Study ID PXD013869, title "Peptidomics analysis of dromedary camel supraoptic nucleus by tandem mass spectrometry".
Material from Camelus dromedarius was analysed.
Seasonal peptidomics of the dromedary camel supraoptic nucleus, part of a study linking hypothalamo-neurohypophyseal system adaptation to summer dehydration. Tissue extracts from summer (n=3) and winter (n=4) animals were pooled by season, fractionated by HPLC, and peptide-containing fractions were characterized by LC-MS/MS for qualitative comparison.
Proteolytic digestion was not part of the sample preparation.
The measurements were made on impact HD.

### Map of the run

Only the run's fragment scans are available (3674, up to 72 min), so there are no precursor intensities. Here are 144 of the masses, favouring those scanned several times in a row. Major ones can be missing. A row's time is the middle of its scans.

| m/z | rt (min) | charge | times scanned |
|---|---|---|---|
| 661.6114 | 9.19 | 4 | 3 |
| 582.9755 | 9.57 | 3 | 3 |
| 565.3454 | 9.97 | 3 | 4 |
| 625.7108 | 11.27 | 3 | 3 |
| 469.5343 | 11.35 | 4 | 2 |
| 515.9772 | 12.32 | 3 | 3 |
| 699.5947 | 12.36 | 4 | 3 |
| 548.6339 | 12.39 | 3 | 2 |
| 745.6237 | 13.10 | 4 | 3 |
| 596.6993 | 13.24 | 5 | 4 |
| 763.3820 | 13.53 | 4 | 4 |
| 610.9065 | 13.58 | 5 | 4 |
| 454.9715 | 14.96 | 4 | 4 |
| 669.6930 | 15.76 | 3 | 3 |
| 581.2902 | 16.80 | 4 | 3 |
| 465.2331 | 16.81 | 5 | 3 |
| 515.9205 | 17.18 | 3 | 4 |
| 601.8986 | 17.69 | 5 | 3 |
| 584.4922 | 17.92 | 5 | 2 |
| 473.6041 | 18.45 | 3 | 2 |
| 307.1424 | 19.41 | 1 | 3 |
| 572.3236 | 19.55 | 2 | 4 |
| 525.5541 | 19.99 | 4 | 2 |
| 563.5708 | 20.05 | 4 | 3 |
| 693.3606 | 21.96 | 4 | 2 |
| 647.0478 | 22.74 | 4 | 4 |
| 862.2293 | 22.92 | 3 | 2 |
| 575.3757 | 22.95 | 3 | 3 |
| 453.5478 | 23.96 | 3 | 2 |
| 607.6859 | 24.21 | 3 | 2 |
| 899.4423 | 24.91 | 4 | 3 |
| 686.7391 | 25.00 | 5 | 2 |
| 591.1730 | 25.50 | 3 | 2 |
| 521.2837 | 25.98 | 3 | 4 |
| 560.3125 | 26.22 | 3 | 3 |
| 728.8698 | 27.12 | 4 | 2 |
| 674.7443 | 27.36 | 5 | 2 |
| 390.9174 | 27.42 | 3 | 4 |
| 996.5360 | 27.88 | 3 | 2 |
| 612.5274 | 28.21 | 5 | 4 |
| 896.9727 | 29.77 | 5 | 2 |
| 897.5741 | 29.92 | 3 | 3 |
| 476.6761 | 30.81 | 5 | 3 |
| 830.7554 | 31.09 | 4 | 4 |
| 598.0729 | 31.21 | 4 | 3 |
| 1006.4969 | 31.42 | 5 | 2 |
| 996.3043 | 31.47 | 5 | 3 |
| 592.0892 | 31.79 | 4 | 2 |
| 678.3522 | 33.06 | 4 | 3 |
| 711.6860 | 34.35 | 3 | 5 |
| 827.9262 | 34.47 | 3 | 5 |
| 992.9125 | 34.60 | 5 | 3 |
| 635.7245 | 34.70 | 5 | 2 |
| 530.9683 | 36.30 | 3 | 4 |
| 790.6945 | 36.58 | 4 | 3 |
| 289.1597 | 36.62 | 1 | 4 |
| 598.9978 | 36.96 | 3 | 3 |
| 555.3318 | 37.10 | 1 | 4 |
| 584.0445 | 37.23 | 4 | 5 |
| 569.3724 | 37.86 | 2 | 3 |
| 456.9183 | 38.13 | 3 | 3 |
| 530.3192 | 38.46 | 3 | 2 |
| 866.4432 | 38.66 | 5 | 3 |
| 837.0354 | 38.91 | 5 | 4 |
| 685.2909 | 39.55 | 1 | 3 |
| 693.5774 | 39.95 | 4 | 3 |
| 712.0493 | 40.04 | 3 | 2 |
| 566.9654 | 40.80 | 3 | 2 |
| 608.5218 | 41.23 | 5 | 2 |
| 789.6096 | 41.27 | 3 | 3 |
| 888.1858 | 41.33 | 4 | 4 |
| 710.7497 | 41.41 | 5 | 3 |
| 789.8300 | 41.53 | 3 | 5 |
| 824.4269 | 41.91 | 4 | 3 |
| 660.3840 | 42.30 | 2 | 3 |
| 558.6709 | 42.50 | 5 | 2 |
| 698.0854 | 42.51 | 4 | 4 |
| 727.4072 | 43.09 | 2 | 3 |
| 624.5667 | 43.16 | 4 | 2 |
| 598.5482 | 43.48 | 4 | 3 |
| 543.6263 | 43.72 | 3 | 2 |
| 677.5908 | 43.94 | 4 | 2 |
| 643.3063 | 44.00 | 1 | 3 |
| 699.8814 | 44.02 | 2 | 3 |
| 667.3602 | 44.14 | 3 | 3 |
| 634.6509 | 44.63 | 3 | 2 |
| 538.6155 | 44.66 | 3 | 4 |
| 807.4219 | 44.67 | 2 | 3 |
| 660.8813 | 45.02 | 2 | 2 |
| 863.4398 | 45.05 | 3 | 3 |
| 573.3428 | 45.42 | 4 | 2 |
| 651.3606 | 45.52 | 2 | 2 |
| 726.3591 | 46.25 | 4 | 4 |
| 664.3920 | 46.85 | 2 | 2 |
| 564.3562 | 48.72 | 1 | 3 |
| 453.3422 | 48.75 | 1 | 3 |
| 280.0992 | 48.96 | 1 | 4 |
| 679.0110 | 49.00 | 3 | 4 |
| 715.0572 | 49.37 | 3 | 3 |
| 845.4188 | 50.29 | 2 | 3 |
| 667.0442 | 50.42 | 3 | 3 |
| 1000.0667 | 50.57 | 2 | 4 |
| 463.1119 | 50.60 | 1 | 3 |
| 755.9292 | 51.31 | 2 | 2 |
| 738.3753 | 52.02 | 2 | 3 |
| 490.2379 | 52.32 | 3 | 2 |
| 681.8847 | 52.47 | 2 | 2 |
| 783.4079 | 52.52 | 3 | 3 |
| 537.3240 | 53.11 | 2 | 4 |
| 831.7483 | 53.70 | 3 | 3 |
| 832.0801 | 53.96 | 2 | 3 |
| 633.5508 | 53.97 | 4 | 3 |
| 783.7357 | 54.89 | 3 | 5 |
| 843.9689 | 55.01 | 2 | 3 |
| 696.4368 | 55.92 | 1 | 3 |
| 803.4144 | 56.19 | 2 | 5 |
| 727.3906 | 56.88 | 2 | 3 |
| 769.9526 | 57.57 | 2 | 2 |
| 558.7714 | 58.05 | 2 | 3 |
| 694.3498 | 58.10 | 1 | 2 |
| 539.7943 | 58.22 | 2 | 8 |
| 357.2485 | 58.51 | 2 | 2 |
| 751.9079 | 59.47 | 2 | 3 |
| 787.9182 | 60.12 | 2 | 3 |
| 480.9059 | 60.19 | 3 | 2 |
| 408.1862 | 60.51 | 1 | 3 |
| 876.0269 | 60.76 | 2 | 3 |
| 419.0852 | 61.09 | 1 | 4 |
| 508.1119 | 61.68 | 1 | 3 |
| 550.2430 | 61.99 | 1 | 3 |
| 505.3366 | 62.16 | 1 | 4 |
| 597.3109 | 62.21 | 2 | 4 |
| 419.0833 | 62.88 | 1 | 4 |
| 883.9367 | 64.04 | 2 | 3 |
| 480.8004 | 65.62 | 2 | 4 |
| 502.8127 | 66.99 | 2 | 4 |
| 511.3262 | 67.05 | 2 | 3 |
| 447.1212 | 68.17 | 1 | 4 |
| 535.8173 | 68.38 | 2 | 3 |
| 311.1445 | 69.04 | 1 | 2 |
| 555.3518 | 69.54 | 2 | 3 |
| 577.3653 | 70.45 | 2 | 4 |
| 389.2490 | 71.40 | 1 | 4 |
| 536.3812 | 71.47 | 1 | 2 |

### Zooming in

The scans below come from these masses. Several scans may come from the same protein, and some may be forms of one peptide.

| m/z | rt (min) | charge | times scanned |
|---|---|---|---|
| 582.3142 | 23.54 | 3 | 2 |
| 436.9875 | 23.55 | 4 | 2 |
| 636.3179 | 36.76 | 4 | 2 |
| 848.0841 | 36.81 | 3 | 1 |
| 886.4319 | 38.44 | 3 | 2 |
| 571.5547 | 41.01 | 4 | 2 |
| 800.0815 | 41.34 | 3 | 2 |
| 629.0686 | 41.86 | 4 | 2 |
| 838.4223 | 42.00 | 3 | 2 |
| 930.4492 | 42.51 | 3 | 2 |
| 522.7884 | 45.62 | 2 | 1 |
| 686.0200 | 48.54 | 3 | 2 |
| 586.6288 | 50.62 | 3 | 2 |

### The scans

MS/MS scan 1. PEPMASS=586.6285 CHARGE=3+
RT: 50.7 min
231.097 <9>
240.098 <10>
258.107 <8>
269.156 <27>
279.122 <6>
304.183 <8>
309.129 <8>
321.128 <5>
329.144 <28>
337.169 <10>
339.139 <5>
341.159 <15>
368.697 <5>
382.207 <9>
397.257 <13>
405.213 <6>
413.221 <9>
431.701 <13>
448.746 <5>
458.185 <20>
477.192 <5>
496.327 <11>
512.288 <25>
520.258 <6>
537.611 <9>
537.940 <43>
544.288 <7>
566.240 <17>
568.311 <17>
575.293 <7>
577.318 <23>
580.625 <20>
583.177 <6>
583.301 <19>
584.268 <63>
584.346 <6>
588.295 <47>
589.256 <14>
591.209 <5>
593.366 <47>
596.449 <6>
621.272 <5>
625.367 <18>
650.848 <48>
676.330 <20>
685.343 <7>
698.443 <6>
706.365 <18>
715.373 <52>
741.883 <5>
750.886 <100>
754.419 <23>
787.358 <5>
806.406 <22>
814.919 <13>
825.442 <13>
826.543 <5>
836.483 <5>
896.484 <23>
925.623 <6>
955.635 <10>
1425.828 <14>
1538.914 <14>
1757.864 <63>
Suggested sequence: (+42.01)-SQAEFEKAAEEVKHL, 99%
From: Acyl-CoA-binding protein (Cadr_000006694, A0A5N4E7I5)
Labelled peaks:
  240.098 b2-H2O
  258.107 b2
  269.156 y2
  304.183 y5-H2O++
  329.144 b3
  368.697 y6-H2O++
  397.257 y3
  405.213 int(FEK)
  413.221 y7++
  431.701 b7++
  448.746 y8++
  458.185 b4
  496.327 y4
  568.311 y10-H2O++
  577.318 y10++
  580.625 prec-H2O+++
  625.367 y5
  650.848 y11++
  706.365 y12-H2O++
  715.373 y12++
  741.883 y13-H2O++
  750.886 y13++
  754.419 y6
  806.406 y14-NH3++
  814.919 y14++
  825.442 y7
  896.484 y8
  1757.864 prec

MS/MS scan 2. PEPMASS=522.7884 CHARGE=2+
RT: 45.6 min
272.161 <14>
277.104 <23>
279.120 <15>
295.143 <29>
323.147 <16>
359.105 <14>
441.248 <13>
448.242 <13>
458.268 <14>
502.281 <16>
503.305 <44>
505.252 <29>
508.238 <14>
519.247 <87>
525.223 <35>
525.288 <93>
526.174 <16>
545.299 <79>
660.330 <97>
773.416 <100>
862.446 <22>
Suggested sequence: not identified

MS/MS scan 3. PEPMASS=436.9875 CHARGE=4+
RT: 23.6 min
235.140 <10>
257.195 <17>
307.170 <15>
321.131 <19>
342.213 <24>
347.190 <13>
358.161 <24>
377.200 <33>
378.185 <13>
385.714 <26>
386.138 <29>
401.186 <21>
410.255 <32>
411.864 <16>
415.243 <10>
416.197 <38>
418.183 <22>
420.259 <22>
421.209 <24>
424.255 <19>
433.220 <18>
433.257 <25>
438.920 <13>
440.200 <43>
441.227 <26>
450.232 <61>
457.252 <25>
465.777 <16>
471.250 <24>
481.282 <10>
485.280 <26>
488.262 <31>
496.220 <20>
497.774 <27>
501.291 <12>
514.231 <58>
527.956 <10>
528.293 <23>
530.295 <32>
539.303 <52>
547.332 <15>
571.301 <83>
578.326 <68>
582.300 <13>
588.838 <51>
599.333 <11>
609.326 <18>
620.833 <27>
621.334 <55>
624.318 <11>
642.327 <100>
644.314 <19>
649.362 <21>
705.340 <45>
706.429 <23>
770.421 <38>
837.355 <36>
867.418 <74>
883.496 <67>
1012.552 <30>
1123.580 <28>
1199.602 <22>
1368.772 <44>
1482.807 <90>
Suggested sequence: YVNKVEELKKKYGM(+15.99), 99%
From: Acyl-CoA-binding protein (Cadr_000006694, A0A5N4E7I5)
Labelled peaks:
  235.140 a2
  342.213 int(VNK)
  358.161 int(VEE)
  377.200 y6-NH3++
  385.714 y6++
  386.138 y3
  420.259 int(KKY)
  450.232 y4-CH4SO
  488.262 b8++
  496.220 y4-H2O
  497.774 y8-H2O++
  514.231 y4
  527.956 y13+++
  539.303 y9-CH4SO++
  571.301 y9++
  578.326 y5-CH4SO
  588.838 y10-CH4SO++
  620.833 y10++
  642.327 y5
  770.421 y6
  883.496 y7
  1012.552 y8
  1123.580 y9-H2O
  1368.772 y11
  1482.807 y12

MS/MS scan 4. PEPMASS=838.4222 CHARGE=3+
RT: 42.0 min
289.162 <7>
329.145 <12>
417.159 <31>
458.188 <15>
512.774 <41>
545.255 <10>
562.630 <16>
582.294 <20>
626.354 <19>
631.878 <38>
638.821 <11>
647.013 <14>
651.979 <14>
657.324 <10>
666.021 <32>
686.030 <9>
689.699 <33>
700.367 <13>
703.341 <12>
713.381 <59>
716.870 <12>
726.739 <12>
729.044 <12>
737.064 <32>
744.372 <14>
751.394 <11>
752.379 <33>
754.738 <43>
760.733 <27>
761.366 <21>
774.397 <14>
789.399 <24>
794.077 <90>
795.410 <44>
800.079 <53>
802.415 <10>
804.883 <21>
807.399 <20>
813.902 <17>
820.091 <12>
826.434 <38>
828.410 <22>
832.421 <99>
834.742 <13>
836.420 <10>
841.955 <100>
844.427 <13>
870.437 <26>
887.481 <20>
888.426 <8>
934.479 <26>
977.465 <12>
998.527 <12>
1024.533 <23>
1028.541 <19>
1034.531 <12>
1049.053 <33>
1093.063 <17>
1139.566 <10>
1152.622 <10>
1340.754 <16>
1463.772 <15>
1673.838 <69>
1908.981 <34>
Relative to scan 1, the neutral mass is about 755.38 Da heavier. The peaks in common include that scan's b3 and b4. Shifted by that mass, divided by the ion's charge: scan 1's y2 to 1024.533 (y9 here), y3 to 1152.622 (y10 here), y8++ to 826.434 (y15++ here), y11++ to 1028.541 (y18++ here), y12++ to 1093.063 (y19++ here).
Suggested sequence: (+42.01)-SQAEFEKAAEEVKHLKTKPADD, 99%
From: Acyl-CoA-binding protein (Cadr_000006694, A0A5N4E7I5)
Labelled peaks:
  329.145 b3
  417.159 y4
  458.188 b4
  512.774 y9++
  545.255 y5
  626.354 y11++
  729.044 y19+++
  774.397 y7
  795.410 y21+++
  804.883 b14-H2O++
  813.902 b14++
  826.434 y15++
  832.421 prec-H2O+++
  870.437 b15++
  887.481 y8
  934.479 b16++
  1024.533 y9
  1028.541 y18++
  1049.053 b18++
  1093.063 y19++
  1152.622 y10
  1908.981 y17

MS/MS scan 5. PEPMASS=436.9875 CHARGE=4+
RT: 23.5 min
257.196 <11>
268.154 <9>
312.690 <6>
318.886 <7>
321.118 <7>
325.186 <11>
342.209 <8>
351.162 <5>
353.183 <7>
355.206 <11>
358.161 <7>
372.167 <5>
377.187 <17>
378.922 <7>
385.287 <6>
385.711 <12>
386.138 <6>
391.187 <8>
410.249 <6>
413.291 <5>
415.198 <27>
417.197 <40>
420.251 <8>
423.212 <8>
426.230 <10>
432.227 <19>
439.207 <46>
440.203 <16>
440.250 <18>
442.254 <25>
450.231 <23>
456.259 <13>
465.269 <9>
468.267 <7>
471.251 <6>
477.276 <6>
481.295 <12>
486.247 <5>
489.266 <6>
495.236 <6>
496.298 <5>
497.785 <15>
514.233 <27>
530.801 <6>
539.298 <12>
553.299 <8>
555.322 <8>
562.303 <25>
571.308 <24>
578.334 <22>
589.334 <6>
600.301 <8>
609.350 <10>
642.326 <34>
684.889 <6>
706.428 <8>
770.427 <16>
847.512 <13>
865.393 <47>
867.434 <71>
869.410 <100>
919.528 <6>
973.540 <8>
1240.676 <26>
Same precursor as scan 3 and at about the same time. Shared peaks include that scan's y3, y4, y5, y6, y6++ and y9++.
Suggested sequence: YVNKVEELKKKYGM(+15.99), 99%
From: Acyl-CoA-binding protein (Cadr_000006694, A0A5N4E7I5)
Labelled peaks:
  358.161 int(VEE)
  377.187 b3
  385.711 y6++
  386.138 y3
  423.212 b7-NH3++
  442.254 y7++
  514.233 y4
  539.298 y9-CH4SO++
  562.303 y9-H2O++
  571.308 y9++
  578.334 y5-CH4SO
  642.326 y5
  684.889 y11++
  706.428 y6-CH4SO
  770.427 y6
  1240.676 y10

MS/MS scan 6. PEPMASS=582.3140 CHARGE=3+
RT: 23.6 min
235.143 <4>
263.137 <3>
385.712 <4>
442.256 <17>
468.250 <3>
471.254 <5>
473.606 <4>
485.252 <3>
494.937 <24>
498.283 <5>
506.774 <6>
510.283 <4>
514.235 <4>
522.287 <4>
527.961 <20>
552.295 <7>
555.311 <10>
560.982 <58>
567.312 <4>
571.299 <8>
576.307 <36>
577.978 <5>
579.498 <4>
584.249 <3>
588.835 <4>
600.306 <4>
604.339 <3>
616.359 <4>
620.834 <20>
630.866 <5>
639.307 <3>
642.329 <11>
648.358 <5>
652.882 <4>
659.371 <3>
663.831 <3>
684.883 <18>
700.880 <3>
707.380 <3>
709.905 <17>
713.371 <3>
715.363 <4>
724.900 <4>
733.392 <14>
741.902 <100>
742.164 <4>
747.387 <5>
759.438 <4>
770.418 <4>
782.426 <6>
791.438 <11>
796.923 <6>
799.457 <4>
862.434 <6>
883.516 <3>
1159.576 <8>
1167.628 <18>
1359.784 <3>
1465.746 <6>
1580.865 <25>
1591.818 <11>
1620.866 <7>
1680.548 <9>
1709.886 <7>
The same neutral mass as scan 3, at another charge and at about the same time. Recurring here: scan 3's y4, y5, y6, y6++, y7, y9++, y10++ and y13+++.
Suggested sequence: YVNKVEELKKKYGM(+15.99), 99%
From: Acyl-CoA-binding protein (Cadr_000006694, A0A5N4E7I5)
Labelled peaks:
  235.143 a2
  263.137 b2
  385.712 y6++
  442.256 y7++
  471.254 int(NKVE)
  494.937 y12+++
  506.774 y8++
  514.235 y4
  527.961 y13+++
  560.982 prec-CH4SO+++
  571.299 y9++
  576.307 prec-H2O+++
  588.835 y10-CH4SO++
  604.339 b5
  616.359 b10++
  620.834 y10++
  642.329 y5
  652.882 y11-CH4SO++
  684.883 y11++
  709.905 y12-CH4SO++
  733.392 b6
  741.902 y12++
  759.438 y13-CH4SO++
  770.418 y6
  782.426 y13-H2O++
  791.438 y13++
  862.434 b7
  883.516 y7
  1359.784 b11
  1465.746 y12-NH3

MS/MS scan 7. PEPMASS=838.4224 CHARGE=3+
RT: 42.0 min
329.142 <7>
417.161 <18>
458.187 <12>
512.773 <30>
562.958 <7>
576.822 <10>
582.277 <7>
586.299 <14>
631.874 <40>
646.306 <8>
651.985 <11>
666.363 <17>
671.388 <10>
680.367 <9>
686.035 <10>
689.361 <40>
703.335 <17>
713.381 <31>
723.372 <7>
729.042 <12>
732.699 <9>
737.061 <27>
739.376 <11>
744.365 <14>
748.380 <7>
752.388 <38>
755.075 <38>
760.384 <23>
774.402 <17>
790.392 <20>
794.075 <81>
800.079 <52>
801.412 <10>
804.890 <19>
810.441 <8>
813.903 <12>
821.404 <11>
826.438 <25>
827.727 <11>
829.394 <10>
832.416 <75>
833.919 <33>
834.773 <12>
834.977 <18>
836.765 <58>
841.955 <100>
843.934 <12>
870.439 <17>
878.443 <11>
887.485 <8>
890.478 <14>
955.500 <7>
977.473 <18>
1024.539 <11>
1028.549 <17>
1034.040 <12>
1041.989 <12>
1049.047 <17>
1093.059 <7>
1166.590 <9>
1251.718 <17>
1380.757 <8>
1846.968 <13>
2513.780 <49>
The same precursor as scan 4 and at about the same time. Recurring here: scan 4's y7, y8, y9, y9++, y15++, y18++, y19++ and y19+++.
Suggested sequence: (+42.01)-SQAEFEKAAEEVKHLKTKPADD, 99%
From: Acyl-CoA-binding protein (Cadr_000006694, A0A5N4E7I5)
Labelled peaks:
  329.142 b3
  417.161 y4
  458.187 b4
  512.773 y9++
  576.822 y10++
  646.306 y6
  729.042 y19+++
  774.402 y7
  804.890 b14-H2O++
  813.903 b14++
  826.438 y15++
  832.416 prec-H2O+++
  870.439 b15++
  887.485 y8
  890.478 y16++
  1024.539 y9
  1028.549 y18++
  1049.047 b18++
  1093.059 y19++
  1251.718 y11
  1380.757 y12

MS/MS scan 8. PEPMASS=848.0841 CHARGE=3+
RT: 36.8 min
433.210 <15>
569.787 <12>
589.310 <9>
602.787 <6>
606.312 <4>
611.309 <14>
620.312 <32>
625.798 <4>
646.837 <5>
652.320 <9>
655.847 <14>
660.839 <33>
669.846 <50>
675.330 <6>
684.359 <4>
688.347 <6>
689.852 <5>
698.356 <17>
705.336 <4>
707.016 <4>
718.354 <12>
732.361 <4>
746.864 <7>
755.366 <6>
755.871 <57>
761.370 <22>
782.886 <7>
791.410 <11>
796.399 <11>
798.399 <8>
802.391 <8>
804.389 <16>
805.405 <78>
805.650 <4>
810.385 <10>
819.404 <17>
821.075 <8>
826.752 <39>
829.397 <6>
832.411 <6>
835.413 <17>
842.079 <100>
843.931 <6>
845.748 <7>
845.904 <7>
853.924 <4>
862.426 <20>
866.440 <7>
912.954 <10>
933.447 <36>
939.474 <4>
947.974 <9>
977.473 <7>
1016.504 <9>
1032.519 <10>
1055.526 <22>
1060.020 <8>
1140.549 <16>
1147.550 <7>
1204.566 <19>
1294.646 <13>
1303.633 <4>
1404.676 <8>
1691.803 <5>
Suggested sequence: FIYSHYKQATVGDVNTERPGM(+15.99)L, 80% / FIYSHYKQATVGDVNTERP(+15.99)GML, 20%
The fragments leave the site open.
From: Acyl-CoA-binding protein (Cadr_000006694, A0A5N4E7I5)
Labelled peaks for the leading candidate:
  433.210 y4
  569.787 b9++
  589.310 y5
  602.787 y11++
  611.309 b10-H2O++
  620.312 b10++
  652.320 y12++
  660.839 b11-H2O++
  669.846 b11++
  689.852 b12-NH3++
  698.356 b12++
  707.016 y19+++
  718.354 y6
  746.864 b13-H2O++
  755.871 b13++
  761.370 y20+++
  796.399 b14-H2O++
  802.391 y15++
  805.405 b14++
  819.404 y7
  826.752 prec-CH4SO+++
  842.079 prec-H2O+++
  862.426 b15++
  866.440 y16++
  912.954 b16++
  933.447 y8
  939.474 b7
  947.974 y17++
  977.473 b17++
  1016.504 y18++
  1032.519 y9
  1055.526 b18++
  1060.020 y19++
  1147.550 y10
  1204.566 y11
  1303.633 y12
  1404.676 y13

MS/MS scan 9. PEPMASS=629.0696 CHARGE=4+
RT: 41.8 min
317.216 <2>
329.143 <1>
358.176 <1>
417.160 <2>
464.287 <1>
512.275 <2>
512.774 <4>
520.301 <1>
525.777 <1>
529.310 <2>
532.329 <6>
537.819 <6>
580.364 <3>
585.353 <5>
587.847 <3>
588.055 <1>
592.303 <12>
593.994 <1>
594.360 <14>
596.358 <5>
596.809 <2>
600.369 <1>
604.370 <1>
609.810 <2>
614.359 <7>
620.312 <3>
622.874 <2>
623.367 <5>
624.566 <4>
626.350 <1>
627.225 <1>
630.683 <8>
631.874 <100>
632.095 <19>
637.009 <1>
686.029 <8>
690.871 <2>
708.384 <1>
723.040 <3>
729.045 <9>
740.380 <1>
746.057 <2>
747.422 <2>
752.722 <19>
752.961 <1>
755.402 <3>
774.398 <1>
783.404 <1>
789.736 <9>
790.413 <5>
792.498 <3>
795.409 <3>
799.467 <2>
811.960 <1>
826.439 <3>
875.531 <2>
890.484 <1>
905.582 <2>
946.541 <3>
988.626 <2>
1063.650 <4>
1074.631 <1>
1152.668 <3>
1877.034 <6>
The same neutral mass as scan 7, in a different charge state and at about the same time. The peaks in common include that scan's b3, y4, y7, y9++, y15++, y16++ and y19+++.
Suggested sequence: (+42.01)-SQAEFEKAAEEVKHLKTKPADD, 99%
From: Acyl-CoA-binding protein (Cadr_000006694, A0A5N4E7I5)
Labelled peaks:
  329.143 b3
  417.160 y4
  512.774 y9++
  593.994 y16+++
  596.809 y21++++
  624.566 prec-H2O++++
  626.350 y11++
  637.009 y17+++
  686.029 y18+++
  690.871 y12++
  729.045 y19+++
  752.722 y20+++
  755.402 y13++
  774.398 y7
  795.409 y21+++
  826.439 y15++
  890.484 y16++

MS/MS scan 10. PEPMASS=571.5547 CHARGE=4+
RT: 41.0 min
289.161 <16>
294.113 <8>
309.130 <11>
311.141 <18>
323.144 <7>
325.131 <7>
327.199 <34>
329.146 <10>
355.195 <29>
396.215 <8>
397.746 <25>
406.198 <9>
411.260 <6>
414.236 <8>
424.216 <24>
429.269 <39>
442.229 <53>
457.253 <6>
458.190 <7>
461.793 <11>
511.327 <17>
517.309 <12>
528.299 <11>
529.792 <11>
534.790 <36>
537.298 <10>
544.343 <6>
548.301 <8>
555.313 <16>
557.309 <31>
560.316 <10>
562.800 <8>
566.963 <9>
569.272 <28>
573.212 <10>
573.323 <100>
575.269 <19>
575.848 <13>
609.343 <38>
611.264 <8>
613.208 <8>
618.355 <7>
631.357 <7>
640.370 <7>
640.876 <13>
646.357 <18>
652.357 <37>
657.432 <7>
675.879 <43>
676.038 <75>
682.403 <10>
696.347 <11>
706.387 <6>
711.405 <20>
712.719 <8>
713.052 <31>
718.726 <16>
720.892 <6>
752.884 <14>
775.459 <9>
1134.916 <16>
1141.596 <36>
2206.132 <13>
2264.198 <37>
Against scan 4, the neutral mass is about 230.06 Da lighter. Shared peaks include scan 4's b3 and b4. Shifted by that mass, divided by the ion's charge: scan 4's y7 to 544.343 (y5 here), y8 to 657.432 (y6 here), y9++ to 397.746 (y7++ here), y11++ to 511.327 (y9++ here), y15++ to 711.405 (y13++ here).
Suggested sequence: (+42.01)-SQAEFEKAAEEVKHLKTKPA, 99%
From: Acyl-CoA-binding protein (Cadr_000006694, A0A5N4E7I5)
Labelled peaks:
  311.141 b3-H2O
  327.199 int(TKP)
  329.146 b3
  397.746 y7++
  458.190 b4
  461.793 y8++
  511.327 y9++
  517.309 y14+++
  544.343 y5
  560.316 y15+++
  575.848 y10++
  609.343 y16+++
  631.357 y11-H2O++
  640.370 y11++
  652.357 y17+++
  657.432 y6
  675.879 y12++
  676.038 y18+++
  711.405 y13++
  718.726 y19+++
  775.459 y14++

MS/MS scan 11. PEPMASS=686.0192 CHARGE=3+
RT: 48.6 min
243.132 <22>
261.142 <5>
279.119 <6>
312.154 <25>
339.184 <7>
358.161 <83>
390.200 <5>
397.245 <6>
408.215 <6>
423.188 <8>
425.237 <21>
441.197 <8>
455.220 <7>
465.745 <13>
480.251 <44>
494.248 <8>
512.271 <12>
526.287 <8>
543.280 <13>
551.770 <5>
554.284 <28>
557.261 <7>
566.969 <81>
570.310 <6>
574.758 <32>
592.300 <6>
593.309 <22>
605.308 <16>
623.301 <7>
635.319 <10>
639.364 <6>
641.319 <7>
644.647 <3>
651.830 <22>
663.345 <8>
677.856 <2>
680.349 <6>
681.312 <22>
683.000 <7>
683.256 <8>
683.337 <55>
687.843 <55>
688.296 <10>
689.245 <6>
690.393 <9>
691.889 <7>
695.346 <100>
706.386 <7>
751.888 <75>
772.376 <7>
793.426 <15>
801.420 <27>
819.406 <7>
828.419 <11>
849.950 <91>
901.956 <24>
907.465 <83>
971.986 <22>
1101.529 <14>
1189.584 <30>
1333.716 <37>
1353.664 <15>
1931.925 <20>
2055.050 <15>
Suggested sequence: IEDPVISLSGDHSIIGRTM(+15.99), 99%
From: Superoxide dismutase [Cu-Zn] (SOD1, H6BDU4)
Labelled peaks:
  243.132 b2
  312.154 int(DPV)
  358.161 b3
  397.245 int(PVIS)
  441.197 int(EDPV)
  455.220 b4
  465.745 y8++
  526.287 a5
  551.770 y10++
  554.284 b5
  566.969 y16+++
  593.309 y5
  605.308 y17+++
  651.830 y12++
  663.345 y13-CH4SO++
  680.349 prec-NH3+++
  695.346 y13++
  706.386 y6
  751.888 y14++
  793.426 y7
  801.420 y15++
  849.950 y16++
  907.465 y17++
  971.986 y18++

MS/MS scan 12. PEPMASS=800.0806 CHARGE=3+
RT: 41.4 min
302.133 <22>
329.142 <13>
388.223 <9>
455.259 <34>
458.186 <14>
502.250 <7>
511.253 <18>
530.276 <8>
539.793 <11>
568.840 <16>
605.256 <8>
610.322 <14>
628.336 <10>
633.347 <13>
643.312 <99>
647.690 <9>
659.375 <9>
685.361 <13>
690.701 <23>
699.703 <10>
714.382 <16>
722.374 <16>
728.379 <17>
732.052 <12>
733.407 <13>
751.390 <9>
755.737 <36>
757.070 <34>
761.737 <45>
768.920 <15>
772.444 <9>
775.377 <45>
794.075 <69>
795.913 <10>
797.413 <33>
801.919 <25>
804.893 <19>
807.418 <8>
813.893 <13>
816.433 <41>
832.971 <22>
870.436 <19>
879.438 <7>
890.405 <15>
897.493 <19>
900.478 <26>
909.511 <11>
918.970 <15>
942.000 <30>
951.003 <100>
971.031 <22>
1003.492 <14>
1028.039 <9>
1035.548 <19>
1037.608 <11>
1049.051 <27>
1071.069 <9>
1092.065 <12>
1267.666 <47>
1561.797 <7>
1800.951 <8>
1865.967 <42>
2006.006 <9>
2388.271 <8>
Against scan 4, this peptide measures about 115.02 Da lighter. Recurring here: scan 4's b3, b4, b14++, b15++ and b18++. Moved by the same mass, divided by the ion's charge: that scan's y4 to 302.133 (y3 here), y7 to 659.375 (y6 here), y8 to 772.444 (y7 here), y9 to 909.511 (y8 here), y9++ to 455.259 (y8++ here).
Suggested sequence: (+42.01)-SQAEFEKAAEEVKHLKTKPAD, 99%
From: Acyl-CoA-binding protein (Cadr_000006694, A0A5N4E7I5)
Labelled peaks:
  302.133 y3
  329.142 b3
  455.259 y8++
  458.186 b4
  568.840 y10++
  605.256 b5
  659.375 y6
  690.701 y18+++
  714.382 y19+++
  733.407 y13++
  757.070 y20+++
  768.920 y14++
  772.444 y7
  794.075 prec-H2O+++
  804.893 b14-H2O++
  813.893 b14++
  832.971 y15++
  870.436 b15++
  897.493 y16++
  909.511 y8
  971.031 y17++
  1035.548 y18++
  1037.608 y9
  1049.051 b18++
  1071.069 y19++

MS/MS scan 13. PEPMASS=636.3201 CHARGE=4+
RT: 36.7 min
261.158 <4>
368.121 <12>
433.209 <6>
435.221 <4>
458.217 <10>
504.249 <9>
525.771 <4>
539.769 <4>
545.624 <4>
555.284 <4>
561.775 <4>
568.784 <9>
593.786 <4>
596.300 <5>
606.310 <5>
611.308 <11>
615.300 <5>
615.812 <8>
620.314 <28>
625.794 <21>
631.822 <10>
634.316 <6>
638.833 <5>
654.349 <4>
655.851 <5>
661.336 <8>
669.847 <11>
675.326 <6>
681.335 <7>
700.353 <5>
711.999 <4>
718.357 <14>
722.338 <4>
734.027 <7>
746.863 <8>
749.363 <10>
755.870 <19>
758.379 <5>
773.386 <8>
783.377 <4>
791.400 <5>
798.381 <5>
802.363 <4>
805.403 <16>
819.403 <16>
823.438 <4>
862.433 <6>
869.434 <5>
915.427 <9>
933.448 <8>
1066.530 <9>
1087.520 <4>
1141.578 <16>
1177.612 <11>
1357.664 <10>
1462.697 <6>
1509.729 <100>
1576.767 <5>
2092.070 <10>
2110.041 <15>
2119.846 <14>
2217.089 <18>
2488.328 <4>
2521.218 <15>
Suggested sequence: FIYSHYKQATVGDVNTERPGM(+15.99)L, 85% / FIYSHYKQATVGDVNTERP(+15.99)GML, 5%
The fragments leave the site open.
From: Acyl-CoA-binding protein (Cadr_000006694, A0A5N4E7I5)
Labelled peaks for the leading candidate:
  261.158 b2
  433.209 y4
  458.217 y8-H2O++
  504.249 b13+++
  593.786 y11-H2O++
  611.308 b10-H2O++
  620.314 b10++
  661.336 b11-NH3++
  669.847 b11++
  700.353 y6-H2O
  718.357 y6
  746.863 b13-H2O++
  755.870 b13++
  805.403 b14++
  819.403 y7
  862.433 b15++
  915.427 y8-H2O
  933.448 y8
  2110.041 b18

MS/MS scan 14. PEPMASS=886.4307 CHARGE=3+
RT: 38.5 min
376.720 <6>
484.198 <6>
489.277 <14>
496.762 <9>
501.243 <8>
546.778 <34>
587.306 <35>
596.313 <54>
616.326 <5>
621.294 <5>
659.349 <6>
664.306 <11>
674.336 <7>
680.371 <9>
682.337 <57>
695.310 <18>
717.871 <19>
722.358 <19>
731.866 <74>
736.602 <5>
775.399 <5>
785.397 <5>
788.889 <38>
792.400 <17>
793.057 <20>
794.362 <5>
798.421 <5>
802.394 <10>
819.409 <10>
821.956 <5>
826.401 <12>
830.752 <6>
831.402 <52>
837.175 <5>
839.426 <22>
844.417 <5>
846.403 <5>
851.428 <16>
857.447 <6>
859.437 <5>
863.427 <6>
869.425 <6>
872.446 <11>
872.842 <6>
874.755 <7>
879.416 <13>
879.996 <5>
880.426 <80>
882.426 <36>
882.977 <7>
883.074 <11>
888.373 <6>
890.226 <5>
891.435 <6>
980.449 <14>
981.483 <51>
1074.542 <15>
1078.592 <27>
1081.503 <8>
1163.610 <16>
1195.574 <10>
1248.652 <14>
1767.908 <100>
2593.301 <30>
Suggested sequence: IYSHYKQATVGDVNTERPGM(+15.99)LDF, 90% / IYSHYKQATVGDVNTERP(+15.99)GMLDF, 5%
The fragments leave the site open.
From: Acyl-CoA-binding protein (Cadr_000006694, A0A5N4E7I5)
Labelled peaks for the leading candidate:
  501.243 b4
  546.778 b9++
  587.306 b10-H2O++
  596.313 b10++
  664.306 b5
  682.337 b12++
  695.310 y6
  731.866 b13++
  788.889 b14++
  792.400 b6
  839.426 b15++
  869.425 y16++
  880.426 prec-H2O+++
  980.449 y8
  1074.542 b9-H2O
  1081.503 y9
  1248.652 b11

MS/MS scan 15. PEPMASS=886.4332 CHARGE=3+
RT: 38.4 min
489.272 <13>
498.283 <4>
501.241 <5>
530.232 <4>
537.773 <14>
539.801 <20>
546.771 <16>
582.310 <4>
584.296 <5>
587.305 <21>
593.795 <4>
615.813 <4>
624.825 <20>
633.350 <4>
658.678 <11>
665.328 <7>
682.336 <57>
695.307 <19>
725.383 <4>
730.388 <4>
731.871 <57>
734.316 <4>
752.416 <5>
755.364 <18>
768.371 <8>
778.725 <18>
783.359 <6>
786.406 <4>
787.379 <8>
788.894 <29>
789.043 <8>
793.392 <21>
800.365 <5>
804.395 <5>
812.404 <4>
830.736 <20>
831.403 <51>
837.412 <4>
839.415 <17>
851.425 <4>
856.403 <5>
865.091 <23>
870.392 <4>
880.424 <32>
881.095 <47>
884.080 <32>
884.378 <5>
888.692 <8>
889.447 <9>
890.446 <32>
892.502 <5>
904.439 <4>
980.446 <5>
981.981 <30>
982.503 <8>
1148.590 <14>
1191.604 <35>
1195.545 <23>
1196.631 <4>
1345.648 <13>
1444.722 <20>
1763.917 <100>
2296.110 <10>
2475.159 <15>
The same precursor as scan 14 and at about the same time. Recurring here: scan 14's b4, b9++, b12++, b13++, b14++, b15++, y6 and y8.
Suggested sequence: IYSHYKQATVGDVNTERPGM(+15.99)LDF, 85% / IYSHYKQATVGDVNTERP(+15.99)GMLDF, 5%
The fragments leave the site open.
From: Acyl-CoA-binding protein (Cadr_000006694, A0A5N4E7I5)
Labelled peaks for the leading candidate:
  501.241 b4
  530.232 int(PGM(+15.99)LD)
  537.773 b9-H2O++
  546.771 b9++
  587.305 b10-H2O++
  615.813 b11-H2O++
  624.825 b11++
  682.336 b12++
  695.307 y6
  731.871 b13++
  783.359 y14++
  788.894 b14++
  839.415 b15++
  851.425 y7
  865.091 prec-CH4SO+++
  880.424 prec-H2O+++
  980.446 y8
  981.981 b17++
  1191.604 b10
  1195.545 y10
  1345.648 b12-H2O
  1444.722 b13-H2O
  2475.159 b22-NH3

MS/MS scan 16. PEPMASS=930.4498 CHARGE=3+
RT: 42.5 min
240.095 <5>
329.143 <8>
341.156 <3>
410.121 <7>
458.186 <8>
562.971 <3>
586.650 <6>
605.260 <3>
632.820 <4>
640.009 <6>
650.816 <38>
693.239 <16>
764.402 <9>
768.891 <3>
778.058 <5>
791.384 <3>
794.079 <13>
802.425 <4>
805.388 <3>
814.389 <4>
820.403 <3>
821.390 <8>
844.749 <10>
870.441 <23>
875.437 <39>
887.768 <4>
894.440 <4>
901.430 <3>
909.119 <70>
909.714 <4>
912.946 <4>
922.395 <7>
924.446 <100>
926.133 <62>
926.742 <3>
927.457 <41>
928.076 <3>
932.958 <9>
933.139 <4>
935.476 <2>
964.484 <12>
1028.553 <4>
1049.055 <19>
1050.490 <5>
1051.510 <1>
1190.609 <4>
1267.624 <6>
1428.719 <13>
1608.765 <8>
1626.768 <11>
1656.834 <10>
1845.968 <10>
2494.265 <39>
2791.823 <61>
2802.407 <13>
Against scan 9, the neutral mass is about 276.08 Da heavier. Shared peaks include scan 9's b3. Moved by the same mass, divided by the ion's charge: scan 9's y4 to 693.239 (y6 here), y7 to 1050.490 (y9 here), y9++ to 650.816 (y11++ here), y11++ to 764.402 (y13++ here), y15++ to 964.484 (y17++ here).
Suggested sequence: (+42.01)-SQAEFEKAAEEVKHLKTKPADDEM(+15.99), 99%
From: Acyl-CoA-binding protein (Cadr_000006694, A0A5N4E7I5)
Labelled peaks:
  240.095 b2-H2O
  329.143 b3
  410.121 y3
  458.186 b4
  605.260 b5
  650.816 y11++
  693.239 y6
  764.402 y13++
  805.388 b14-NH3++
  820.403 y14-NH3++
  844.749 y22+++
  870.441 b15++
  909.119 prec-CH4SO+++
  922.395 y8
  924.446 prec-H2O+++
  964.484 y17++
  1049.055 b18++
  1050.490 y9
  1190.609 b21++
  1428.719 y12
  1608.765 b14-H2O
  1626.768 b14
  1656.834 y14

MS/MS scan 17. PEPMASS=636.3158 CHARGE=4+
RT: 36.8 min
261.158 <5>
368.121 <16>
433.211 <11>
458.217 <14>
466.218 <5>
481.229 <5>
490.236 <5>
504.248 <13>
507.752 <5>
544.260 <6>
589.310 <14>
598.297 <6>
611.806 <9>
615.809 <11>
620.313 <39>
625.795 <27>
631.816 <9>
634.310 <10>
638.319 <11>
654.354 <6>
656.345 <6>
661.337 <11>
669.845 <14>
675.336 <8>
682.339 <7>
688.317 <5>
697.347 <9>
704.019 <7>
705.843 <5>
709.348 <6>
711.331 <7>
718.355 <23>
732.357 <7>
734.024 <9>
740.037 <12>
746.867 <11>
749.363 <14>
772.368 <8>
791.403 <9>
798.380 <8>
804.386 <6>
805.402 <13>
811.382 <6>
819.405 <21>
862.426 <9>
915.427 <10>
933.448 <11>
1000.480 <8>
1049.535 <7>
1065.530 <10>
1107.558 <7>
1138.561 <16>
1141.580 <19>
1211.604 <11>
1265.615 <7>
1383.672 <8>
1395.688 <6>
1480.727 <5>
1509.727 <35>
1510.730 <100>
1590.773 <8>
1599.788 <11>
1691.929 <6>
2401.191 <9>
The same precursor as scan 13 and at about the same time. The peaks in common include that scan's b11++, b13+++, b14++, b15++, y4, y6, y7 and y8.
Suggested sequence: FIYSHYKQATVGDVNTERPGM(+15.99)L, 90% / FIYSHYKQATVGDVNTERP(+15.99)GML, 5%
The fragments leave the site open.
From: Acyl-CoA-binding protein (Cadr_000006694, A0A5N4E7I5)
Labelled peaks for the leading candidate:
  261.158 b2
  433.211 y4
  458.217 y8-H2O++
  504.248 b13+++
  507.752 y9-H2O++
  589.310 y5
  611.806 b10-NH3++
  620.313 b10++
  631.816 prec-H2O++++
  654.354 y6-CH4SO
  661.337 b11-NH3++
  669.845 b11++
  704.019 b18+++
  718.355 y6
  746.867 b13-H2O++
  804.386 b21+++
  805.402 b14++
  811.382 b6
  819.405 y7
  862.426 b15++
  915.427 y8-H2O
  933.448 y8
  1049.535 b8-H2O
  1138.561 b9
  1395.688 b12
  1510.730 b13

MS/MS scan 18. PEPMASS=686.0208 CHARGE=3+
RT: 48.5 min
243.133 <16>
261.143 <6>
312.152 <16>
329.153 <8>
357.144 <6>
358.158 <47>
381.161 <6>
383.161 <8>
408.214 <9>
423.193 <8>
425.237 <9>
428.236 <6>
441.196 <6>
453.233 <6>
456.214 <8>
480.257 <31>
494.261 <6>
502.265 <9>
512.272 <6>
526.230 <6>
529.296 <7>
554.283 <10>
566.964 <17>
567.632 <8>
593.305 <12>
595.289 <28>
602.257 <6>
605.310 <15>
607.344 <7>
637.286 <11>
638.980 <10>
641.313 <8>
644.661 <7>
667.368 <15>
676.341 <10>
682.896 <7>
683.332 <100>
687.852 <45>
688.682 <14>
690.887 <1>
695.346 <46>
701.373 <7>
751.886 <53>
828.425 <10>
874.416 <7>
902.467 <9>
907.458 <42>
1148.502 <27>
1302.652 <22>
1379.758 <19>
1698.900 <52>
Same precursor as scan 11 and at about the same time. Shared peaks include that scan's b3, b5, y5, y13++, y14++, y16+++, y17++ and y17+++.
Suggested sequence: IEDPVISLSGDHSIIGRTM(+15.99), 90%
From: Superoxide dismutase [Cu-Zn] (SOD1, H6BDU4)
Labelled peaks:
  243.133 b2
  358.158 b3
  425.237 int(DPVI)
  441.196 int(EDPV)
  554.283 b5
  566.964 y16+++
  593.305 y5
  595.289 y11++
  605.310 y17+++
  667.368 b6
  695.346 y13++
  751.886 y14++
  907.458 y17++
  1302.652 y12
  1698.900 y16

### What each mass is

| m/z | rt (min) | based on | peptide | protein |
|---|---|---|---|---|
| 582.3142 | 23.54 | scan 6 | YVNKVEELKKKYGM(+15.99) | Acyl-CoA-binding protein (A0A5N4E7I5) |
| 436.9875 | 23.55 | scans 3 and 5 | YVNKVEELKKKYGM(+15.99) | Acyl-CoA-binding protein (A0A5N4E7I5) |
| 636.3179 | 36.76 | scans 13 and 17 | FIYSHYKQATVGDVNTERPGM(+15.99)L (site uncertain) | Acyl-CoA-binding protein (A0A5N4E7I5) |
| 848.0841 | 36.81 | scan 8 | FIYSHYKQATVGDVNTERPGM(+15.99)L (site uncertain) | Acyl-CoA-binding protein (A0A5N4E7I5) |
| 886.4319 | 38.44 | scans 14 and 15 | IYSHYKQATVGDVNTERPGM(+15.99)LDF (site uncertain) | Acyl-CoA-binding protein (A0A5N4E7I5) |
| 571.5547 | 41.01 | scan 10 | (+42.01)-SQAEFEKAAEEVKHLKTKPA | Acyl-CoA-binding protein (A0A5N4E7I5) |
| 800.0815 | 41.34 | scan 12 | (+42.01)-SQAEFEKAAEEVKHLKTKPAD | Acyl-CoA-binding protein (A0A5N4E7I5) |
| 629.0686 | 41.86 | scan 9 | (+42.01)-SQAEFEKAAEEVKHLKTKPADD | Acyl-CoA-binding protein (A0A5N4E7I5) |
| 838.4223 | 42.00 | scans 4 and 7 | (+42.01)-SQAEFEKAAEEVKHLKTKPADD | Acyl-CoA-binding protein (A0A5N4E7I5) |
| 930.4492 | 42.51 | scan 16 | (+42.01)-SQAEFEKAAEEVKHLKTKPADDEM(+15.99) | Acyl-CoA-binding protein (A0A5N4E7I5) |
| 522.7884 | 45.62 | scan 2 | unknown | - |
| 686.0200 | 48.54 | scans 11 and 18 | IEDPVISLSGDHSIIGRTM(+15.99) | SOD1 |
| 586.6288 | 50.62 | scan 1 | (+42.01)-SQAEFEKAAEEVKHL | Acyl-CoA-binding protein (A0A5N4E7I5) |

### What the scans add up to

- Scans 1, 3, 4, 5, 6, 7, 8, 9, 10, 12, 13, 14, 15, 16 and 17: 8 peptides of Acyl-CoA-binding protein (Cadr_000006694, A0A5N4E7I5). These scans cover residues 2-25, 27-50 and 74-87 of its 87 residues.